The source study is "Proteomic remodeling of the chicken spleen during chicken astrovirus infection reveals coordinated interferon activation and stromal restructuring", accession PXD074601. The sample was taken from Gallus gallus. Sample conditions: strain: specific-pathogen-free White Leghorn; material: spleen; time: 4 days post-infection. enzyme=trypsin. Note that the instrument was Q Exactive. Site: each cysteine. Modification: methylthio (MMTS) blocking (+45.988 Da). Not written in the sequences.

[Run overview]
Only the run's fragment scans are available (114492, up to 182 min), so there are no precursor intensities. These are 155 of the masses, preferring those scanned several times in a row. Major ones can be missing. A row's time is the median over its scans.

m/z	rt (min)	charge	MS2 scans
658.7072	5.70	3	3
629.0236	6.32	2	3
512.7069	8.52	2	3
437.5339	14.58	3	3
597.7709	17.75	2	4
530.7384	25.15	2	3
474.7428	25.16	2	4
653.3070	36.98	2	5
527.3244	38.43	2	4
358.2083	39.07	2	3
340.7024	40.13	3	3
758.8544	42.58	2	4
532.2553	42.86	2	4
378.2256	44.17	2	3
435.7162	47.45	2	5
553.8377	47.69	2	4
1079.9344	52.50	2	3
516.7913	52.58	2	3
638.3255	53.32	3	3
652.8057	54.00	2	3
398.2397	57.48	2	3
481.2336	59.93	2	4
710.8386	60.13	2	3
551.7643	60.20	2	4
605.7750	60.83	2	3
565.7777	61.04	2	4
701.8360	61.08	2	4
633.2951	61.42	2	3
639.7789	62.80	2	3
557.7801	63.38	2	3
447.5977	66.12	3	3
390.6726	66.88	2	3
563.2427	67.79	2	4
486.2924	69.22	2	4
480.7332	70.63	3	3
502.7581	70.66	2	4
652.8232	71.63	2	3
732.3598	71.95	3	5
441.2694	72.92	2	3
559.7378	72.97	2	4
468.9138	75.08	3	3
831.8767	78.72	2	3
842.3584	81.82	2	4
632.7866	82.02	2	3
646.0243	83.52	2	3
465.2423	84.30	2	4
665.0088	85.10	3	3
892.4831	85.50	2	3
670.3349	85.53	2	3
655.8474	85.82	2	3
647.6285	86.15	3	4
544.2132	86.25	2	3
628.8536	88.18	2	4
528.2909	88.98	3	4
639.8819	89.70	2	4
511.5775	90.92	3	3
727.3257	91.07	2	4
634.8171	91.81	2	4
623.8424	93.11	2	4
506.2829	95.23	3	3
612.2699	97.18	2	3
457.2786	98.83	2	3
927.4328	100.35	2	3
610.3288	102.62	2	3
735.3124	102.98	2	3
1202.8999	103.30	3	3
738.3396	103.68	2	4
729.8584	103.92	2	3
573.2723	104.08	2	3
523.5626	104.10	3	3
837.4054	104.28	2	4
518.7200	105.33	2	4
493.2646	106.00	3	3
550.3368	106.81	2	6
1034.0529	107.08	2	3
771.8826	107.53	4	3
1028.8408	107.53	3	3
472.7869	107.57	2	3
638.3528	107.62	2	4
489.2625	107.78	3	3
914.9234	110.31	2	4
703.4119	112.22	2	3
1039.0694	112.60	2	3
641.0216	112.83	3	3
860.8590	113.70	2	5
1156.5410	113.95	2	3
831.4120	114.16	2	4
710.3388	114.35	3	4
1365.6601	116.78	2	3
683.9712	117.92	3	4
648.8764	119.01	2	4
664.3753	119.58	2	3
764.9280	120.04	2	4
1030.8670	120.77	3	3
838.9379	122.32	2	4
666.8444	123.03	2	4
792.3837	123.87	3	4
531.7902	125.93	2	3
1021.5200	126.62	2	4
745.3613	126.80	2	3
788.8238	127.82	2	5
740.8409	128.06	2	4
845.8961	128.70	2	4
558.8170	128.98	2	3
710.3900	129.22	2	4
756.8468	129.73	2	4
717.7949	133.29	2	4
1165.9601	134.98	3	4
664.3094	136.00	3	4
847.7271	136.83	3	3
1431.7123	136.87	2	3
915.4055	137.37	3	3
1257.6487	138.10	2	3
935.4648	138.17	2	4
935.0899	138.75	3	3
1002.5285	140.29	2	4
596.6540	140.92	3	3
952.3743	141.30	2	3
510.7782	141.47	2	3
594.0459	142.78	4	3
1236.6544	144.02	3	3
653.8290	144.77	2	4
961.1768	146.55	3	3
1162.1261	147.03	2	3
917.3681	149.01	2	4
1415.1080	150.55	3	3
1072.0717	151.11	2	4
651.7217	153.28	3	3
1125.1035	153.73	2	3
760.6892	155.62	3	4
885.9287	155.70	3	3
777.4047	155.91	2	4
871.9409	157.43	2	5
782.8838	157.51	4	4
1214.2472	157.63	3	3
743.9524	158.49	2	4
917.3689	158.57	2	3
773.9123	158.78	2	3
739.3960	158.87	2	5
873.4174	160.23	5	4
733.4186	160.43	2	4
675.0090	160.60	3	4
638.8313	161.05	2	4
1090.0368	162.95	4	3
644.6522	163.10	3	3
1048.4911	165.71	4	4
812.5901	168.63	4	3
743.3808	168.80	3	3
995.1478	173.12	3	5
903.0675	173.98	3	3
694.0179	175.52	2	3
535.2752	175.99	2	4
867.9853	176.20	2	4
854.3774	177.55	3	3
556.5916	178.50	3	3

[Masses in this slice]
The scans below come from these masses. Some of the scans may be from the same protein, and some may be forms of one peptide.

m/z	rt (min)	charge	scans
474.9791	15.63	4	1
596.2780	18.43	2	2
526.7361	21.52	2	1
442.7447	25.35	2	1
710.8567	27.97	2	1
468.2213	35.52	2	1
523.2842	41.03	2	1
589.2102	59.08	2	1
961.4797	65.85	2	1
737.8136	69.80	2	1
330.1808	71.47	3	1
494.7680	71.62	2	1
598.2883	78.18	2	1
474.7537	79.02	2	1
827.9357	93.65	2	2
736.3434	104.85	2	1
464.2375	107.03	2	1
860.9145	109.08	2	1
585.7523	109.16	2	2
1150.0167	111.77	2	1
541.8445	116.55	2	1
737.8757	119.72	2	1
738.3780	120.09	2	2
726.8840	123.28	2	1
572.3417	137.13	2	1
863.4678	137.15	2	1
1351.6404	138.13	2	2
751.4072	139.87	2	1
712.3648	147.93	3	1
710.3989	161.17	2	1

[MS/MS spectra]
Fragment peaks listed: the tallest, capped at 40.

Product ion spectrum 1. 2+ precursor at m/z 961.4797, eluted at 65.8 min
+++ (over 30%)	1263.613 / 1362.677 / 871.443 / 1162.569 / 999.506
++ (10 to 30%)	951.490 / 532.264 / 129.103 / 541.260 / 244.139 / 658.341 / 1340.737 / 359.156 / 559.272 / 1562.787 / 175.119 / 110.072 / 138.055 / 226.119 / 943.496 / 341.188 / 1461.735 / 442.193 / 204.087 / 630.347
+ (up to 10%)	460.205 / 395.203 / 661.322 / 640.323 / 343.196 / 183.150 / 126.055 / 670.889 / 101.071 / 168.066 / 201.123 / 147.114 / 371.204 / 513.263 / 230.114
Peak assignments: 175.12 y1, 395.20 y3, 532.26 y4, 871.44 y7, 999.51 y8, 1162.57 y9, 1263.61 y10, 1362.68 y11, 1461.74 y12, 1562.79 y13, 359.16 b3, 460.21 b4, 559.27 b5, 658.34 b6, 226.12 b2-H2O, 442.19 b4-H2O, 541.26 b5-H2O, 640.32 b6-H2O, 630.35 a6, 201.12 TV internal, 101.07 immonium Q, 110.07 immonium H
Shortlist:
  KDDTVVTYQPLEHYGR as its M+1 isotope (prob. 0.99)

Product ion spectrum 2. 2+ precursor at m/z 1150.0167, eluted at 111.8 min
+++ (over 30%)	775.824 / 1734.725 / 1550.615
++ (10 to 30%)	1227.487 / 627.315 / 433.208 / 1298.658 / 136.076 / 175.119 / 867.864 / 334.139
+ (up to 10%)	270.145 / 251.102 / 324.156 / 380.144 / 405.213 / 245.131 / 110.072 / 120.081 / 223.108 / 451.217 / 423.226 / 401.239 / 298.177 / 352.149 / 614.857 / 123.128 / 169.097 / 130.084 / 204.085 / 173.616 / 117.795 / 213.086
Peak assignments: 175.12 y1, 1227.49 y11, 775.82 y14++, 1734.73 y16, 867.86 y16++, 352.15 b3, 451.22 b4, 334.14 b3-H2O, 433.21 b4-H2O, 324.16 a3, 213.09 PD internal, 298.18 LPS internal, 401.24 TSVL internal, 136.08 immonium Y
Shortlist:
  YTSVLPSPPEPDTSLTCSSDR as its M+1 isotope (prob. 0.90)

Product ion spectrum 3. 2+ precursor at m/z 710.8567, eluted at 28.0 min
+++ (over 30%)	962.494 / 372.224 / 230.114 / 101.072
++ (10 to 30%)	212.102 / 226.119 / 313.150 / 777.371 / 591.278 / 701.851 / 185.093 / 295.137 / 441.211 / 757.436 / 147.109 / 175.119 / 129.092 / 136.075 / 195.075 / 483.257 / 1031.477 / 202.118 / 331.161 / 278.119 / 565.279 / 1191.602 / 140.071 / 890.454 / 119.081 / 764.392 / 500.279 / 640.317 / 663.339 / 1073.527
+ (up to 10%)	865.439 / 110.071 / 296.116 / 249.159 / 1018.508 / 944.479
Peak assignments: 372.22 y3, 500.28 y4, 663.34 y5, 764.39 y6, 865.44 y7, 962.49 y8, 1191.60 y10, 230.11 b2, 331.16 b3, 483.26 y4-NH3, 944.48 y8-H2O, 1073.53 y9-NH3, 212.10 b2-H2O, 313.15 b3-H2O, 441.21 b4-H2O, 1031.48 b9-H2O, 101.07 a1, 202.12 a2, 701.85 precursor-H2O++, 226.12 QP internal, 591.28 PTTYQ internal, 136.08 immonium Y
Shortlist:
  QTTQPTTYQPQK (prob. 0.99)

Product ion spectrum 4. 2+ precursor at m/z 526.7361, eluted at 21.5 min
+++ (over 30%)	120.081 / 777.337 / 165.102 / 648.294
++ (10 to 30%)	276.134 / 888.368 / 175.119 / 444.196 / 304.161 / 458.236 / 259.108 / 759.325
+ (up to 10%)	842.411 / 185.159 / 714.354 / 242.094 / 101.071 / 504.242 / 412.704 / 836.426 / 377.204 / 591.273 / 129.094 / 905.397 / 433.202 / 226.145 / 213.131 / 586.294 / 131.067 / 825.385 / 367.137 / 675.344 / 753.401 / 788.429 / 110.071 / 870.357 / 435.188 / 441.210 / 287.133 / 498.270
Peak assignments: 175.12 y1, 304.16 y2, 433.20 y3, 504.24 y4, 591.27 y5, 648.29 y6, 777.34 y7, 905.40 y8, 276.13 b2, 287.13 y2-NH3, 759.33 y7-H2O, 888.37 y8-NH3, 259.11 b2-NH3, 101.07 immonium Q, 120.08 immonium F
Shortlist:
  FQEGSAEER (prob. 0.99)

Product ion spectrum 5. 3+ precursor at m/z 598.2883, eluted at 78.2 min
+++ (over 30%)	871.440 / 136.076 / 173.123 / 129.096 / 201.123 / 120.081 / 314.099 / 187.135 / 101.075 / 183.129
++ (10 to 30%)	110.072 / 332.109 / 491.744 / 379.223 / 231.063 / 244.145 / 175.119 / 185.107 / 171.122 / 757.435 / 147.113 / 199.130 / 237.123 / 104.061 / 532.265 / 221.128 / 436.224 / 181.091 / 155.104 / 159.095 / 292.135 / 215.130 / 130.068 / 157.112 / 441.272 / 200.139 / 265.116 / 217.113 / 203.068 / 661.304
Peak assignments: 175.12 y1, 532.27 y4, 661.30 y5, 871.44 y7, 436.22 y7++, 231.06 b2, 332.11 b3, 491.74 y8-NH3++, 314.10 b3-H2O, 203.07 a2, 110.07 immonium H, 136.08 immonium Y
Shortlist:
  DDTVVTYQPLEHYGR (prob. 0.90)

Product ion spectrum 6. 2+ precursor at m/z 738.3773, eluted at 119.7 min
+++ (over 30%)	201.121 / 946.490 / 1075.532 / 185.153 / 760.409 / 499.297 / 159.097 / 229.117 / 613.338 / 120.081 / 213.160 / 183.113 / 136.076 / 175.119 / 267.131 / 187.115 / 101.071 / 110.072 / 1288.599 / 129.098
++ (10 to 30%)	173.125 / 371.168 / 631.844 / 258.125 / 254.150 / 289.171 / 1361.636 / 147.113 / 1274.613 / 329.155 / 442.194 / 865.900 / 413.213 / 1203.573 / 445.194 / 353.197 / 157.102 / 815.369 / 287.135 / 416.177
Peak assignments: 175.12 y1, 499.30 y4, 613.34 y5, 760.41 y6, 946.49 y7, 1075.53 y8, 1203.57 y9, 1274.61 y10, 1361.64 y11, 201.12 b2, 183.11 b2-H2O, 254.15 b3-H2O, 173.13 a2, 287.14 SAQ internal, 416.18 SAQE internal, 101.07 immonium Q, 120.08 immonium F
Shortlist:
  ISAQEWFNPLNR as its M+1 isotope (prob. 0.99)

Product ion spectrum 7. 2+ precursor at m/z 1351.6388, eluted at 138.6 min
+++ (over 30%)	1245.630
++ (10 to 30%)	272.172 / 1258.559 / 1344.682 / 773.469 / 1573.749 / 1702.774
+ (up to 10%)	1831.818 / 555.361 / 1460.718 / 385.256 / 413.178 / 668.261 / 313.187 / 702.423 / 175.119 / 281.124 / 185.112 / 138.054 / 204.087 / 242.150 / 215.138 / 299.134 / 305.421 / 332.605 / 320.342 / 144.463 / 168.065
Peak assignments: 175.12 y1, 272.17 y2, 385.26 y3, 555.36 y5, 702.42 y6, 773.47 y7, 1245.63 y11, 1344.68 y12, 1573.75 y14, 1831.82 y16, 1258.56 y23++, 281.12 PSN-H2O internal, 299.13 PSN internal, 413.18 PSNN internal
Shortlist:
  ALPSNNSNAEENDVPEMDAFGLIPR as its M+2 isotope (prob. 0.90)

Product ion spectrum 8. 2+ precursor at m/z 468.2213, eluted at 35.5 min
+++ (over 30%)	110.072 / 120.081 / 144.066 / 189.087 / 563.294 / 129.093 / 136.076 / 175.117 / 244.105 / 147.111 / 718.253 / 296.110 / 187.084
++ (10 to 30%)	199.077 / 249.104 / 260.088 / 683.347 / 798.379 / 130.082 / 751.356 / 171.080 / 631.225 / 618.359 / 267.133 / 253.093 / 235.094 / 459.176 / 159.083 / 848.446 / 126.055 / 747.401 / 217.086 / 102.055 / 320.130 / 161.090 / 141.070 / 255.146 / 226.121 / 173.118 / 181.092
Peak assignments: 175.12 y1, 683.35 y5, 798.38 y6, 253.09 b2, 255.15 y2-NH3, 110.07 immonium H, 120.08 immonium F, 136.08 immonium Y
Shortlist:
  HDYFTPR (prob. 0.95)

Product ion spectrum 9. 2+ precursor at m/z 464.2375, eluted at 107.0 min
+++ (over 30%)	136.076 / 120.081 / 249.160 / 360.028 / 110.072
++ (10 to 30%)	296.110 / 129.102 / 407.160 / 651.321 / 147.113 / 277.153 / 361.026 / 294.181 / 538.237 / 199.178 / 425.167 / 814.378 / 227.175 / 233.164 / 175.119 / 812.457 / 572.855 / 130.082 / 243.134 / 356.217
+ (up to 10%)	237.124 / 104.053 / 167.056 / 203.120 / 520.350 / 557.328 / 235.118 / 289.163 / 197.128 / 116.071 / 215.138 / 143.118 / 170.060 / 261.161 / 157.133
Peak assignments: 147.11 y1, 296.11 y2, 538.24 y4, 651.32 y5, 814.38 y6, 277.15 b2, 129.10 y1-H2O, 249.16 a2, 356.22 LLE internal, 136.08 immonium Y
Shortlist:
  IYLLECK (prob. 0.99)

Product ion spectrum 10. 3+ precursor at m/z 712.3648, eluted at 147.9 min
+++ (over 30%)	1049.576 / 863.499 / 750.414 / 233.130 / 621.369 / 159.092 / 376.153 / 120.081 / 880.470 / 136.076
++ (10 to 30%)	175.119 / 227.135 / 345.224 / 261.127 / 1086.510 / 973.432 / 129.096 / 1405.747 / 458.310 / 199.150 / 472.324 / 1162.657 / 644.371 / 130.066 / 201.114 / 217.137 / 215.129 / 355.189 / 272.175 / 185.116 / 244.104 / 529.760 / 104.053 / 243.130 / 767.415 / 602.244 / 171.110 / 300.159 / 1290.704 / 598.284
Peak assignments: 175.12 y1, 345.22 y3, 458.31 y4, 621.37 y5, 750.41 y6, 863.50 y7, 1049.58 y8, 1162.66 y9, 1290.70 y10, 1405.75 y11, 767.42 y12++, 880.47 y14++, 261.13 b2, 376.15 b3, 602.24 b5, 973.43 b8, 1086.51 b9, 233.13 a2, 598.28 PEKDQ internal, 136.08 immonium Y, 159.09 immonium W
Shortlist:
  PYDPEKDQIWLEYLIGR (prob. 0.99)

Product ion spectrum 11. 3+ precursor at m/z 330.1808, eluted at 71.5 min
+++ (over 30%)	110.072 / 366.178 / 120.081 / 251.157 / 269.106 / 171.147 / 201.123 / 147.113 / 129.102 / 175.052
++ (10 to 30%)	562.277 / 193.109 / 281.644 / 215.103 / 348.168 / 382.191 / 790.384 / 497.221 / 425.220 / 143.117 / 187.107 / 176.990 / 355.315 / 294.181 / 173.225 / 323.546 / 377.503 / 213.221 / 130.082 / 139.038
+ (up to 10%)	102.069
Peak assignments: 147.11 y1, 294.18 y2, 425.22 y3, 562.28 y4, 281.64 y4++, 790.38 y6, 129.10 y1-H2O, 171.15 a2, 366.18 DIH internal, 382.19 IHM internal, 110.07 immonium H, 120.08 immonium F
Shortlist:
  VVDIHMFK (prob. 0.99)

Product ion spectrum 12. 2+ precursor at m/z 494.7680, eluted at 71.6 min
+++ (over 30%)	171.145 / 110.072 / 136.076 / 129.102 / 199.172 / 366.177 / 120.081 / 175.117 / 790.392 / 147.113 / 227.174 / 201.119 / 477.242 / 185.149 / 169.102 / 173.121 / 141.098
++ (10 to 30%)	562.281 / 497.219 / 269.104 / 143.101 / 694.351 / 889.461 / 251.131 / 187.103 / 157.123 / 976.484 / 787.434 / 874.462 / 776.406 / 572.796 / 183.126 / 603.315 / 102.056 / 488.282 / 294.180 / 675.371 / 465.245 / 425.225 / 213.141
The same neutral mass as scan 11, in a different charge state and at about the same time. Recurring here: that scan's y1, y2, y3, y4 and y6.
Peak assignments: 147.11 y1, 294.18 y2, 425.23 y3, 562.28 y4, 675.37 y5, 790.39 y6, 889.46 y7, 129.10 y1-H2O, 366.18 DIH internal, 465.25 VDIH internal, 497.22 DIHM internal, 110.07 immonium H, 120.08 immonium F
Shortlist:
  VVDIHMFK (prob. 0.99)

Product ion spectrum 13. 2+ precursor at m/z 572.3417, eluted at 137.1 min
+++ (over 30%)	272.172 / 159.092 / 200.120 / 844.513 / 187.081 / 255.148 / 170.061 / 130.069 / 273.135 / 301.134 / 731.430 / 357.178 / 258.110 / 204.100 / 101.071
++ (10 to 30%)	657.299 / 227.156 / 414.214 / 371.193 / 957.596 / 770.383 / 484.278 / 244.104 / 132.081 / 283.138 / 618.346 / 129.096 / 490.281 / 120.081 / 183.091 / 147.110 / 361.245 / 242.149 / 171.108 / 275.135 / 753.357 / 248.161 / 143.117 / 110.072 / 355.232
Peak assignments: 248.16 y2, 361.25 y3, 618.35 y5, 731.43 y6, 844.51 y7, 957.60 y8, 272.17 a2, 355.23 IIQ internal, 371.19 IQE internal, 484.28 IIQE internal, 101.07 immonium Q, 159.09 immonium W
Shortlist:
  WLIIQELTK (prob. 0.99)
Likely also present: NWIDQIVAQG, 2+, precursor 572.29. Ions: 275.14 y3, 414.21 b3, 657.30 b5, 770.38 b6

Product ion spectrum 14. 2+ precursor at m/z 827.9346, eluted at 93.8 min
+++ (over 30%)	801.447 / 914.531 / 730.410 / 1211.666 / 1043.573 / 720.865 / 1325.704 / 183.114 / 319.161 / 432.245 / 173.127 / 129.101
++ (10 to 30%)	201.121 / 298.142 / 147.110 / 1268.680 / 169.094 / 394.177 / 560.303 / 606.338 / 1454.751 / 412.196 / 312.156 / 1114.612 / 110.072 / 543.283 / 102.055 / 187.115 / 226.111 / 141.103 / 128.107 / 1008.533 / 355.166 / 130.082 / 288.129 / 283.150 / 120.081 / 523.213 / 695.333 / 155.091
Peak assignments: 319.16 y3, 432.25 y4, 560.30 y5, 730.41 y7, 801.45 y8, 914.53 y9, 1043.57 y10, 1114.61 y11, 1211.67 y12, 606.34 y12++, 1268.68 y13, 1325.70 y14, 1454.75 y15, 201.12 b2, 129.10 y1-H2O, 543.28 y5-NH3, 183.11 b2-H2O, 312.16 b3-H2O, 173.13 a2, 298.14 PAE internal, 102.06 immonium E
Shortlist:
  VTEGGPAEIAGLQIGDK (prob. 0.99)

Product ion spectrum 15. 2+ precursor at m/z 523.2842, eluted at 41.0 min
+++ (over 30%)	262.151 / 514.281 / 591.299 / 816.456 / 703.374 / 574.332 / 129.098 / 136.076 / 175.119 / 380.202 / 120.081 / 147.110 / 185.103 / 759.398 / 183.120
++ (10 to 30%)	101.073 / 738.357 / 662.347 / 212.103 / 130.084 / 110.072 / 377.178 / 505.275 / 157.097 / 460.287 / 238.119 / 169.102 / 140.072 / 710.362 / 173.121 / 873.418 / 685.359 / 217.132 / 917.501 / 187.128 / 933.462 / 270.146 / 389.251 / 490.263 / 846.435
Peak assignments: 175.12 y1, 389.25 y3, 460.29 y4, 574.33 y5, 703.37 y6, 816.46 y7, 917.50 y8, 685.36 y6-H2O, 212.10 b2-H2O, 101.07 a1, 514.28 precursor-H2O++
Shortlist:
  QTLENATLR (prob. 0.99)

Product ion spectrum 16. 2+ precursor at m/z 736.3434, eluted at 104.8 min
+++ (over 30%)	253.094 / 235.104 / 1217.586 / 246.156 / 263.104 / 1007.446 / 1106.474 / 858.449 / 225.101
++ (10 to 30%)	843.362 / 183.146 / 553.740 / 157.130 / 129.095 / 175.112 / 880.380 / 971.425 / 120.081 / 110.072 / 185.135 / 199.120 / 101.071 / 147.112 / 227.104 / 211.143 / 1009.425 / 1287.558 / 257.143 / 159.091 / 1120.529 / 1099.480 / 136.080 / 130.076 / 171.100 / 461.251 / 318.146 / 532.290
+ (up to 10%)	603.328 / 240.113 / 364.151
Peak assignments: 843.36 y6, 971.43 y7, 1099.48 y8, 1287.56 y10, 101.07 immonium Q, 159.09 immonium W
Shortlist:
  ALSTQQGCLWYR (prob. 0.80)
  something unlisted (prob. 0.20)
Likely also present: DHPICPVMLGDAR, 2+, precursor 735.34. Ions: 246.16 y2, 253.09 b2, 858.45 y8, 1007.45 y9, 1120.53 y10, 1217.59 y11

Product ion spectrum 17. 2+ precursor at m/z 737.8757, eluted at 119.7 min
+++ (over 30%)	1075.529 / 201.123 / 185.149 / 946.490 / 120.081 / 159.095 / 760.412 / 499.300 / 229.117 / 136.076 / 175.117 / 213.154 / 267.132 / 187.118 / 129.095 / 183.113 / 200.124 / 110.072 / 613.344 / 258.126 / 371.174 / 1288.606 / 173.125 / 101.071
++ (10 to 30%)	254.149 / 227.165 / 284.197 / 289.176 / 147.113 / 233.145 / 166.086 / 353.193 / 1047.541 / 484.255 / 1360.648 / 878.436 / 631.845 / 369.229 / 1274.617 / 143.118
Peak assignments: 175.12 y1, 499.30 y4, 613.34 y5, 760.41 y6, 946.49 y7, 1075.53 y8, 1274.62 y10, 201.12 b2, 183.11 b2-H2O, 254.15 b3-H2O, 101.07 immonium Q, 120.08 immonium F, 159.10 immonium W
Shortlist:
  ISAQEWFNPLNR (prob. 0.99)

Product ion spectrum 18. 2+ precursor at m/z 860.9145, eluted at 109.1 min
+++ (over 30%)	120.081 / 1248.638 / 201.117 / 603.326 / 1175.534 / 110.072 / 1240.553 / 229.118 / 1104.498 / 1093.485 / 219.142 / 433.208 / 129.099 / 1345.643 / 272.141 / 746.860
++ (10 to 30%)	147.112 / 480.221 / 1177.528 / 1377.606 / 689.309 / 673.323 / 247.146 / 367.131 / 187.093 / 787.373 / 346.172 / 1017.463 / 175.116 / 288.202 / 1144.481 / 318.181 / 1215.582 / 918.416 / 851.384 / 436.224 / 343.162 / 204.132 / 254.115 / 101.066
Peak assignments: 147.11 y1, 436.22 y4, 787.37 y7, 1017.46 y9, 1104.50 y10, 1175.53 y11, 1345.64 y13, 673.32 y13++, 746.86 y14++, 229.12 b2, 433.21 b4, 318.18 LFG internal, 110.07 immonium H, 120.08 immonium F
Shortlist:
  DLFGLASTEHDVSMAK (prob. 0.99)

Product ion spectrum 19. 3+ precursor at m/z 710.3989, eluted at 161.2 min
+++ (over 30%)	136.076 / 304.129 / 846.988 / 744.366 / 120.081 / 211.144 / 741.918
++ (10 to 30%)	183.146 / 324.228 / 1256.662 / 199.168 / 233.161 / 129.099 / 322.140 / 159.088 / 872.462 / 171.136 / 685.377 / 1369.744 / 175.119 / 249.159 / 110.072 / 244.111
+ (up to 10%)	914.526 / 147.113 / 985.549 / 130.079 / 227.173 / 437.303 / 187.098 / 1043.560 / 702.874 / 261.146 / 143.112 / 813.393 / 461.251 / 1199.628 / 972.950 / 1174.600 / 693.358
Peak assignments: 147.11 y1, 461.25 y4, 744.37 y7, 872.46 y8, 985.55 y9, 1256.66 y12, 1369.74 y13, 685.38 y13++, 741.92 y14++, 846.99 y16++, 322.14 b3, 304.13 b3-H2O, 211.14 IP internal, 227.17 IL internal, 324.23 IPI internal, 136.08 immonium Y
Shortlist:
  GTYIPILIGDVLKPGEWGAK as its M+2 isotope (prob. 0.99)

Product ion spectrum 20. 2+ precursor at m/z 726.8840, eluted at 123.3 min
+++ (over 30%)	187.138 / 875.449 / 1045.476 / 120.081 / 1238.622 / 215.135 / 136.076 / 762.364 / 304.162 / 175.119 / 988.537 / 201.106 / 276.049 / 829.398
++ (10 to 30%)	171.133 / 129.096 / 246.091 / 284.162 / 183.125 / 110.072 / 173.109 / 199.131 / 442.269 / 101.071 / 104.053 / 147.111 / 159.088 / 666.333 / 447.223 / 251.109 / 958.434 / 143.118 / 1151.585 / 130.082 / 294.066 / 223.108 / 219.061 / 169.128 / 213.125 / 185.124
Peak assignments: 175.12 y1, 304.16 y2, 762.36 y6, 875.45 y7, 988.54 y8, 1151.59 y9, 1238.62 y10, 215.14 b2, 284.16 b3-H2O, 447.22 b4-H2O, 136.08 immonium Y
Shortlist:
  TLSYIITELDER (prob. 0.99)

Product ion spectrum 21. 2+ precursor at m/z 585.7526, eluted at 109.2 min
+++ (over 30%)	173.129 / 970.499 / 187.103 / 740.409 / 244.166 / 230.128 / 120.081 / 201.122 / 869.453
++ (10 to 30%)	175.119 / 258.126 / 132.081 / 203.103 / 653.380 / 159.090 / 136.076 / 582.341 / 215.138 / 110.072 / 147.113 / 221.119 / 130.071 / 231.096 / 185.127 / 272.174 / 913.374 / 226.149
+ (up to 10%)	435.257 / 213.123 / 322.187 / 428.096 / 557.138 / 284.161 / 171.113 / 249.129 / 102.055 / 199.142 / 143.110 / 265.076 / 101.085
Peak assignments: 147.11 y1, 244.17 y2, 913.37 y7, 258.13 b2, 230.13 a2, 428.10 YCD internal, 557.14 EYCD internal, 102.06 immonium E, 136.08 immonium Y, 159.09 immonium W
Shortlist:
  AWEYCDIPK (prob. 0.90)

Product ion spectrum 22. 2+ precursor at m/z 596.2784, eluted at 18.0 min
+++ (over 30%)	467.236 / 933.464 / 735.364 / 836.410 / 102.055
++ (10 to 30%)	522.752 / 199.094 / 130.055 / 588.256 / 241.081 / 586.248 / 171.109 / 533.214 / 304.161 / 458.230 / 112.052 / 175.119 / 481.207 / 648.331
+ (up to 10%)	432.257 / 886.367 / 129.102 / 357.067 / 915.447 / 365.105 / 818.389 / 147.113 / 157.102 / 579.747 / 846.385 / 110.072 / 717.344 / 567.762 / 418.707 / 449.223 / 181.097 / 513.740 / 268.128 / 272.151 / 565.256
Peak assignments: 147.11 y1, 432.26 y3, 648.33 y5, 735.36 y6, 836.41 y7, 418.71 y7++, 933.46 y8, 467.24 y8++, 129.10 y1-H2O, 915.45 y8-H2O, 458.23 y8-H2O++, 522.75 y9-H2O++, 241.08 b2-H2O, 102.06 a1
Shortlist:
  (ac)-SEPTSTDREK (prob. 0.99)

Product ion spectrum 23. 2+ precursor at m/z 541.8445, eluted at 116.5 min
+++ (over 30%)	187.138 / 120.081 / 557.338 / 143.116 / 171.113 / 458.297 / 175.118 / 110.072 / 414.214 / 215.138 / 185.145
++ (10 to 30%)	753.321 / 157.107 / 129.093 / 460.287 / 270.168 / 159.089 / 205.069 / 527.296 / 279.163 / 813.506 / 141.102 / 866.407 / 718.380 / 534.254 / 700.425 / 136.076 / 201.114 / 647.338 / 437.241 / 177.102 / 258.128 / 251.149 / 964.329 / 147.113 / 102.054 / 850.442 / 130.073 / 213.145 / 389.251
Peak assignments: 147.11 y1, 458.30 y4, 700.43 y6, 813.51 y7, 171.11 b2, 143.12 a2, 102.05 immonium E
Shortlist:
  AVVLEIPTLK (prob. 0.99)

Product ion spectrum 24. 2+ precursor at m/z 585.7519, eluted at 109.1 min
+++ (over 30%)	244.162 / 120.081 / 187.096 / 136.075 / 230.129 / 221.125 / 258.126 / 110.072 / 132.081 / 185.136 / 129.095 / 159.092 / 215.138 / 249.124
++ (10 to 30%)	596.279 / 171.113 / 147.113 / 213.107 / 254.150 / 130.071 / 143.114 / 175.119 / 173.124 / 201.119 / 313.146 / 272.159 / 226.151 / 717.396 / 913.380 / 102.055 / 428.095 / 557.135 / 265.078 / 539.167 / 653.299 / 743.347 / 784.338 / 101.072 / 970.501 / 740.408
Same precursor as scan 21 and at about the same time. Shared peaks include scan 21's b2, y1 and y7.
Peak assignments: 147.11 y1, 784.34 y6, 913.38 y7, 258.13 b2, 230.13 a2, 428.10 YCD internal, 557.14 EYCD internal, 102.06 immonium E, 136.08 immonium Y, 159.09 immonium W
Shortlist:
  AWEYCDIPK (prob. 0.99)

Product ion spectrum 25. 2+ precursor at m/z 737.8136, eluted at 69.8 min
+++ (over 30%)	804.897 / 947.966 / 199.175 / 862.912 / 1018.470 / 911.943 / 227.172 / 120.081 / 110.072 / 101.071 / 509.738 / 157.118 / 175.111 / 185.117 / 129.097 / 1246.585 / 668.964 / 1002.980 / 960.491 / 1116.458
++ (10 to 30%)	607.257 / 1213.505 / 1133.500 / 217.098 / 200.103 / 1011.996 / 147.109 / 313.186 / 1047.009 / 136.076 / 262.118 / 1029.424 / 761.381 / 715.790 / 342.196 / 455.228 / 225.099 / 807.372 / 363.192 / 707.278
Peak assignments: 1029.42 y9, 1116.46 y10, 1213.51 y11, 607.26 y11++, 262.12 b2, 120.08 immonium F
Shortlist:
  FNPSSSCETESIK (prob. 0.90)
Likely also present: ILLDPNSEEVSEK, 2+, precursor 736.88. Ions: 807.37 y7, 1018.47 y9, 1133.50 y10, 1246.59 y11

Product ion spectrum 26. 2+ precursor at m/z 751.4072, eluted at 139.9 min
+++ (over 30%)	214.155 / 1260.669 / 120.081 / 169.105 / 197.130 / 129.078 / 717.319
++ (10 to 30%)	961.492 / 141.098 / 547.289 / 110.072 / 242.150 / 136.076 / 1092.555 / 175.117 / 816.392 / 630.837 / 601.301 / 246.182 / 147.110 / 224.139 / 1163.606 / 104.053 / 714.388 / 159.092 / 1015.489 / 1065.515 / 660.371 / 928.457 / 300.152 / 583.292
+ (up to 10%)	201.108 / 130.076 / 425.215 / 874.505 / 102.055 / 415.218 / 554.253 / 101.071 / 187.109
Peak assignments: 147.11 y1, 246.18 y2, 547.29 y4, 660.37 y5, 874.51 y7, 1163.61 y10, 1260.67 y11, 630.84 y11++, 242.15 b2, 224.14 b2-H2O, 101.07 a1, 214.16 a2, 601.30 PAMSTL internal, 104.05 immonium M, 159.09 immonium W
Shortlist:
  QIPAMSTLIWDVK (prob. 0.99)

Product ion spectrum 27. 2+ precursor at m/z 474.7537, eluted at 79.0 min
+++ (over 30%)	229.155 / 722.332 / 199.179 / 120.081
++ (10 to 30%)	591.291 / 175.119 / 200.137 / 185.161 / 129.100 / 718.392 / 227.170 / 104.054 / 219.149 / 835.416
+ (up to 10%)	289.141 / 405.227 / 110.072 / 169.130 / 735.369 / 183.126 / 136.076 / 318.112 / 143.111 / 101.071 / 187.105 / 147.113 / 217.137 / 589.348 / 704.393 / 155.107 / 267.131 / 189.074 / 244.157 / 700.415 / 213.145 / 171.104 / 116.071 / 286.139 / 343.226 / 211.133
Peak assignments: 175.12 y1, 405.23 y3, 591.29 y5, 722.33 y6, 835.42 y7, 199.18 a2, 286.14 GEV internal, 318.11 MGE internal, 104.05 immonium M
Shortlist:
  LLMGEVMR (prob. 0.99)

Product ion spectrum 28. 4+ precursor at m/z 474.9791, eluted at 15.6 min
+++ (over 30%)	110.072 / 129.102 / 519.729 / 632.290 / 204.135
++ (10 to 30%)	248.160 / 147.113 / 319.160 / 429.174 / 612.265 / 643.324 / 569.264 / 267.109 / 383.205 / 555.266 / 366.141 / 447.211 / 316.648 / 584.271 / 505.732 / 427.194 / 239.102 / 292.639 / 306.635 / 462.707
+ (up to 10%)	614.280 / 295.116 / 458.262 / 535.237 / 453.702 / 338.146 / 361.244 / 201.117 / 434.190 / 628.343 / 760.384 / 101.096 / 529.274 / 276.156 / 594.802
Peak assignments: 147.11 y1, 204.14 y2, 319.16 y3, 434.19 y4, 535.24 y5, 632.29 y6, 316.65 y6++, 760.38 y7, 594.80 y11++, 643.32 y12++, 267.11 b2, 338.15 b3, 612.27 b5, 306.64 b5++, 462.71 b8++, 519.73 b9++, 569.26 b10++, 584.27 b16+++, 129.10 y1-H2O, 614.28 y6-H2O, 453.70 b8-H2O++, 427.19 PSQN internal, 110.07 immonium H
Shortlist:
  HEAHHPSQNVKPTDN(deam)GK (prob. 0.99)

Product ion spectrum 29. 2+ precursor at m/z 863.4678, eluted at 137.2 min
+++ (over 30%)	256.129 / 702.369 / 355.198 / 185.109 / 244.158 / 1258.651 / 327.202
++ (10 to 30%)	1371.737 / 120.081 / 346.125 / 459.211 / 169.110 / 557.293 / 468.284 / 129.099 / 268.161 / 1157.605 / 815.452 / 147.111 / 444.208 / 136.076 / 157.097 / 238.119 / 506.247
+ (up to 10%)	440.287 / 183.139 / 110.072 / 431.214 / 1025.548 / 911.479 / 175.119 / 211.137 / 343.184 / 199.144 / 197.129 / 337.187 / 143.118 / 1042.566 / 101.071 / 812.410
Peak assignments: 147.11 y1, 506.25 y4, 702.37 y6, 815.45 y7, 1042.57 y9, 1157.61 y10, 1258.65 y11, 1371.74 y12, 256.13 b3, 355.20 b4, 468.28 b5, 812.41 b8, 911.48 b9, 1025.55 y9-NH3, 238.12 b3-H2O, 337.19 b4-H2O, 157.10 a2, 327.20 a4, 440.29 a5, 197.13 PV internal, 346.13 PVC internal, 444.21 TDQV internal, 459.21 IPVC internal, 101.07 immonium Q
Shortlist:
  SPAVITDQVIPVCLPK (prob. 0.99)

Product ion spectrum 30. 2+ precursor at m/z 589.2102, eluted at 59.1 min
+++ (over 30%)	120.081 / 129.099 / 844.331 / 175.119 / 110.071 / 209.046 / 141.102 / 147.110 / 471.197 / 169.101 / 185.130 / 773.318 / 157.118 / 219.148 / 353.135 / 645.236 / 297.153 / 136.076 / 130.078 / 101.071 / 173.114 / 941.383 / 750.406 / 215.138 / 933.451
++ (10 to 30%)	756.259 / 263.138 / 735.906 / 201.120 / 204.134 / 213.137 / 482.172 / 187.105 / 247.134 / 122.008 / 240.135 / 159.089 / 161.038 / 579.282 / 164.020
Peak assignments: 147.11 y1, 204.13 y2, 353.14 y3, 482.17 y4, 645.24 y5, 844.33 y7, 941.38 y8, 471.20 y8++, 187.11 y2-NH3, 756.26 y6-NH3, 122.01 a1, 297.15 PAQ internal, 101.07 immonium Q, 136.08 immonium Y
Shortlist:
  CSPAQYECGK (prob. 0.99)

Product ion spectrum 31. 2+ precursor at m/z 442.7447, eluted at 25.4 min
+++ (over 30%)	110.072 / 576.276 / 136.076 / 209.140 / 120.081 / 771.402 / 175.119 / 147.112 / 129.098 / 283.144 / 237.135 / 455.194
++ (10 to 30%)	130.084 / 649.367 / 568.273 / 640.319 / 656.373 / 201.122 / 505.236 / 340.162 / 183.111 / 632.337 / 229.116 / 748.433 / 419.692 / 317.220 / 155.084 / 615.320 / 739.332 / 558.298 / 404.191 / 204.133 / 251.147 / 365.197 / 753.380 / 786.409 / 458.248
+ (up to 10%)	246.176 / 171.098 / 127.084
Peak assignments: 147.11 y1, 204.13 y2, 317.22 y3, 656.37 y6, 771.40 y7, 229.12 b2, 568.27 b5, 130.08 y1-NH3, 753.38 y7-H2O, 201.12 a2, 340.16 TTH internal, 110.07 immonium H
Shortlist:
  IDTTHIGK (prob. 0.99)

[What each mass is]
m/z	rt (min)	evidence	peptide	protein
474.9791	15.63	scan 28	HEAHHPSQNVKPTDN(deam)GK	APPL2
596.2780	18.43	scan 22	(ac)-SEPTSTDREK	F13A1
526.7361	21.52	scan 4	FQEGSAEER	F13A1
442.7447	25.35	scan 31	IDTTHIGK	F13A1
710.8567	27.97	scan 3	QTTQPTTYQPQK	F13A1
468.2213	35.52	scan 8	HDYFTPR	PLG
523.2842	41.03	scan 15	QTLENATLR	F13A1
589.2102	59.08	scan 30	CSPAQYECGK	PLG
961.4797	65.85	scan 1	KDDTVVTYQPLEHYGR as its M+1 isotope	CUZD1
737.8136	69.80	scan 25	FNPSSSCETESIK	CUZD1
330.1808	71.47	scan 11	VVDIHMFK	F13A1
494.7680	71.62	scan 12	VVDIHMFK	F13A1
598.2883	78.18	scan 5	DDTVVTYQPLEHYGR	CUZD1
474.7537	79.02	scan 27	LLMGEVMR	ATP6V1D
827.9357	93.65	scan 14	VTEGGPAEIAGLQIGDK	TAX1BP3
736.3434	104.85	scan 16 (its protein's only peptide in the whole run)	ALSTQQGCLWYR (uncertain)	NRDC, if the peptide is right (rests on one peptide)
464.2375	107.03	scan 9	IYLLECK	PLG
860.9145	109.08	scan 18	DLFGLASTEHDVSMAK	APPL2
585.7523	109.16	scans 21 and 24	AWEYCDIPK	PLG
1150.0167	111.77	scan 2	YTSVLPSPPEPDTSLTCSSDR as its M+1 isotope	CUZD1
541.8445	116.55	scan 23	AVVLEIPTLK	F13A1
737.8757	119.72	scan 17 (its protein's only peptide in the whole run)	ISAQEWFNPLNR	TRBV6-5 (rests on one peptide)
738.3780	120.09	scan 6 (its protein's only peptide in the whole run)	ISAQEWFNPLNR as its M+1 isotope	TRBV6-5 (rests on one peptide)
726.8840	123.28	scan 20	TLSYIITELDER	ATP6V1D
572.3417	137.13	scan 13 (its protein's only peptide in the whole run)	WLIIQELTK	MT-ND2 (rests on one peptide)
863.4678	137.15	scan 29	SPAVITDQVIPVCLPK	PLG
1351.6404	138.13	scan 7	ALPSNNSNAEENDVPEMDAFGLIPR as its M+2 isotope	F13A1
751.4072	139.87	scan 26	QIPAMSTLIWDVK	F13A1
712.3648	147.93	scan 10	PYDPEKDQIWLEYLIGR	F13A1
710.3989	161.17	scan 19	GTYIPILIGDVLKPGEWGAK as its M+2 isotope	F13A1

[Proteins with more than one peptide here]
- Scans 1, 2, 5 and 25: 4 peptides of CUB and zona pellucida like domains 1 (CUZD1, A0A8V0X6T3). These scans cover residues 74-86, 257-277 and 458-473 of its 602 residues.
- Scans 3, 4, 7, 10, 11, 12, 15, 19, 22, 23, 26 and 31: 11 peptides of Coagulation factor XIII A chain (F13A1, E1BWG1). These scans cover residues 8-17, 27-51, 61-68, 105-121, 128-147, 469-476, 497-505, 519-530, 638-647, 672-680 and 696-708 of its 742 residues.
- Scans 8, 9, 21, 24, 29 and 30: 5 peptides of Plasminogen (PLG, F1NWX6). These scans cover residues 98-104, 505-511, 543-561 and 665-680 of its 802 residues.
- Scans 18 and 28: 2 peptides of DCC-interacting protein 13-beta (APPL2, A0A8V0YBR8). These scans cover residues 131-146 and 408-424 of its 658 residues.
- Scans 20 and 27: 2 peptides of V-type proton ATPase subunit D (ATP6V1D, A0A8V0ZBC9). These scans cover residues 38-45 and 165-176 of its 229 residues.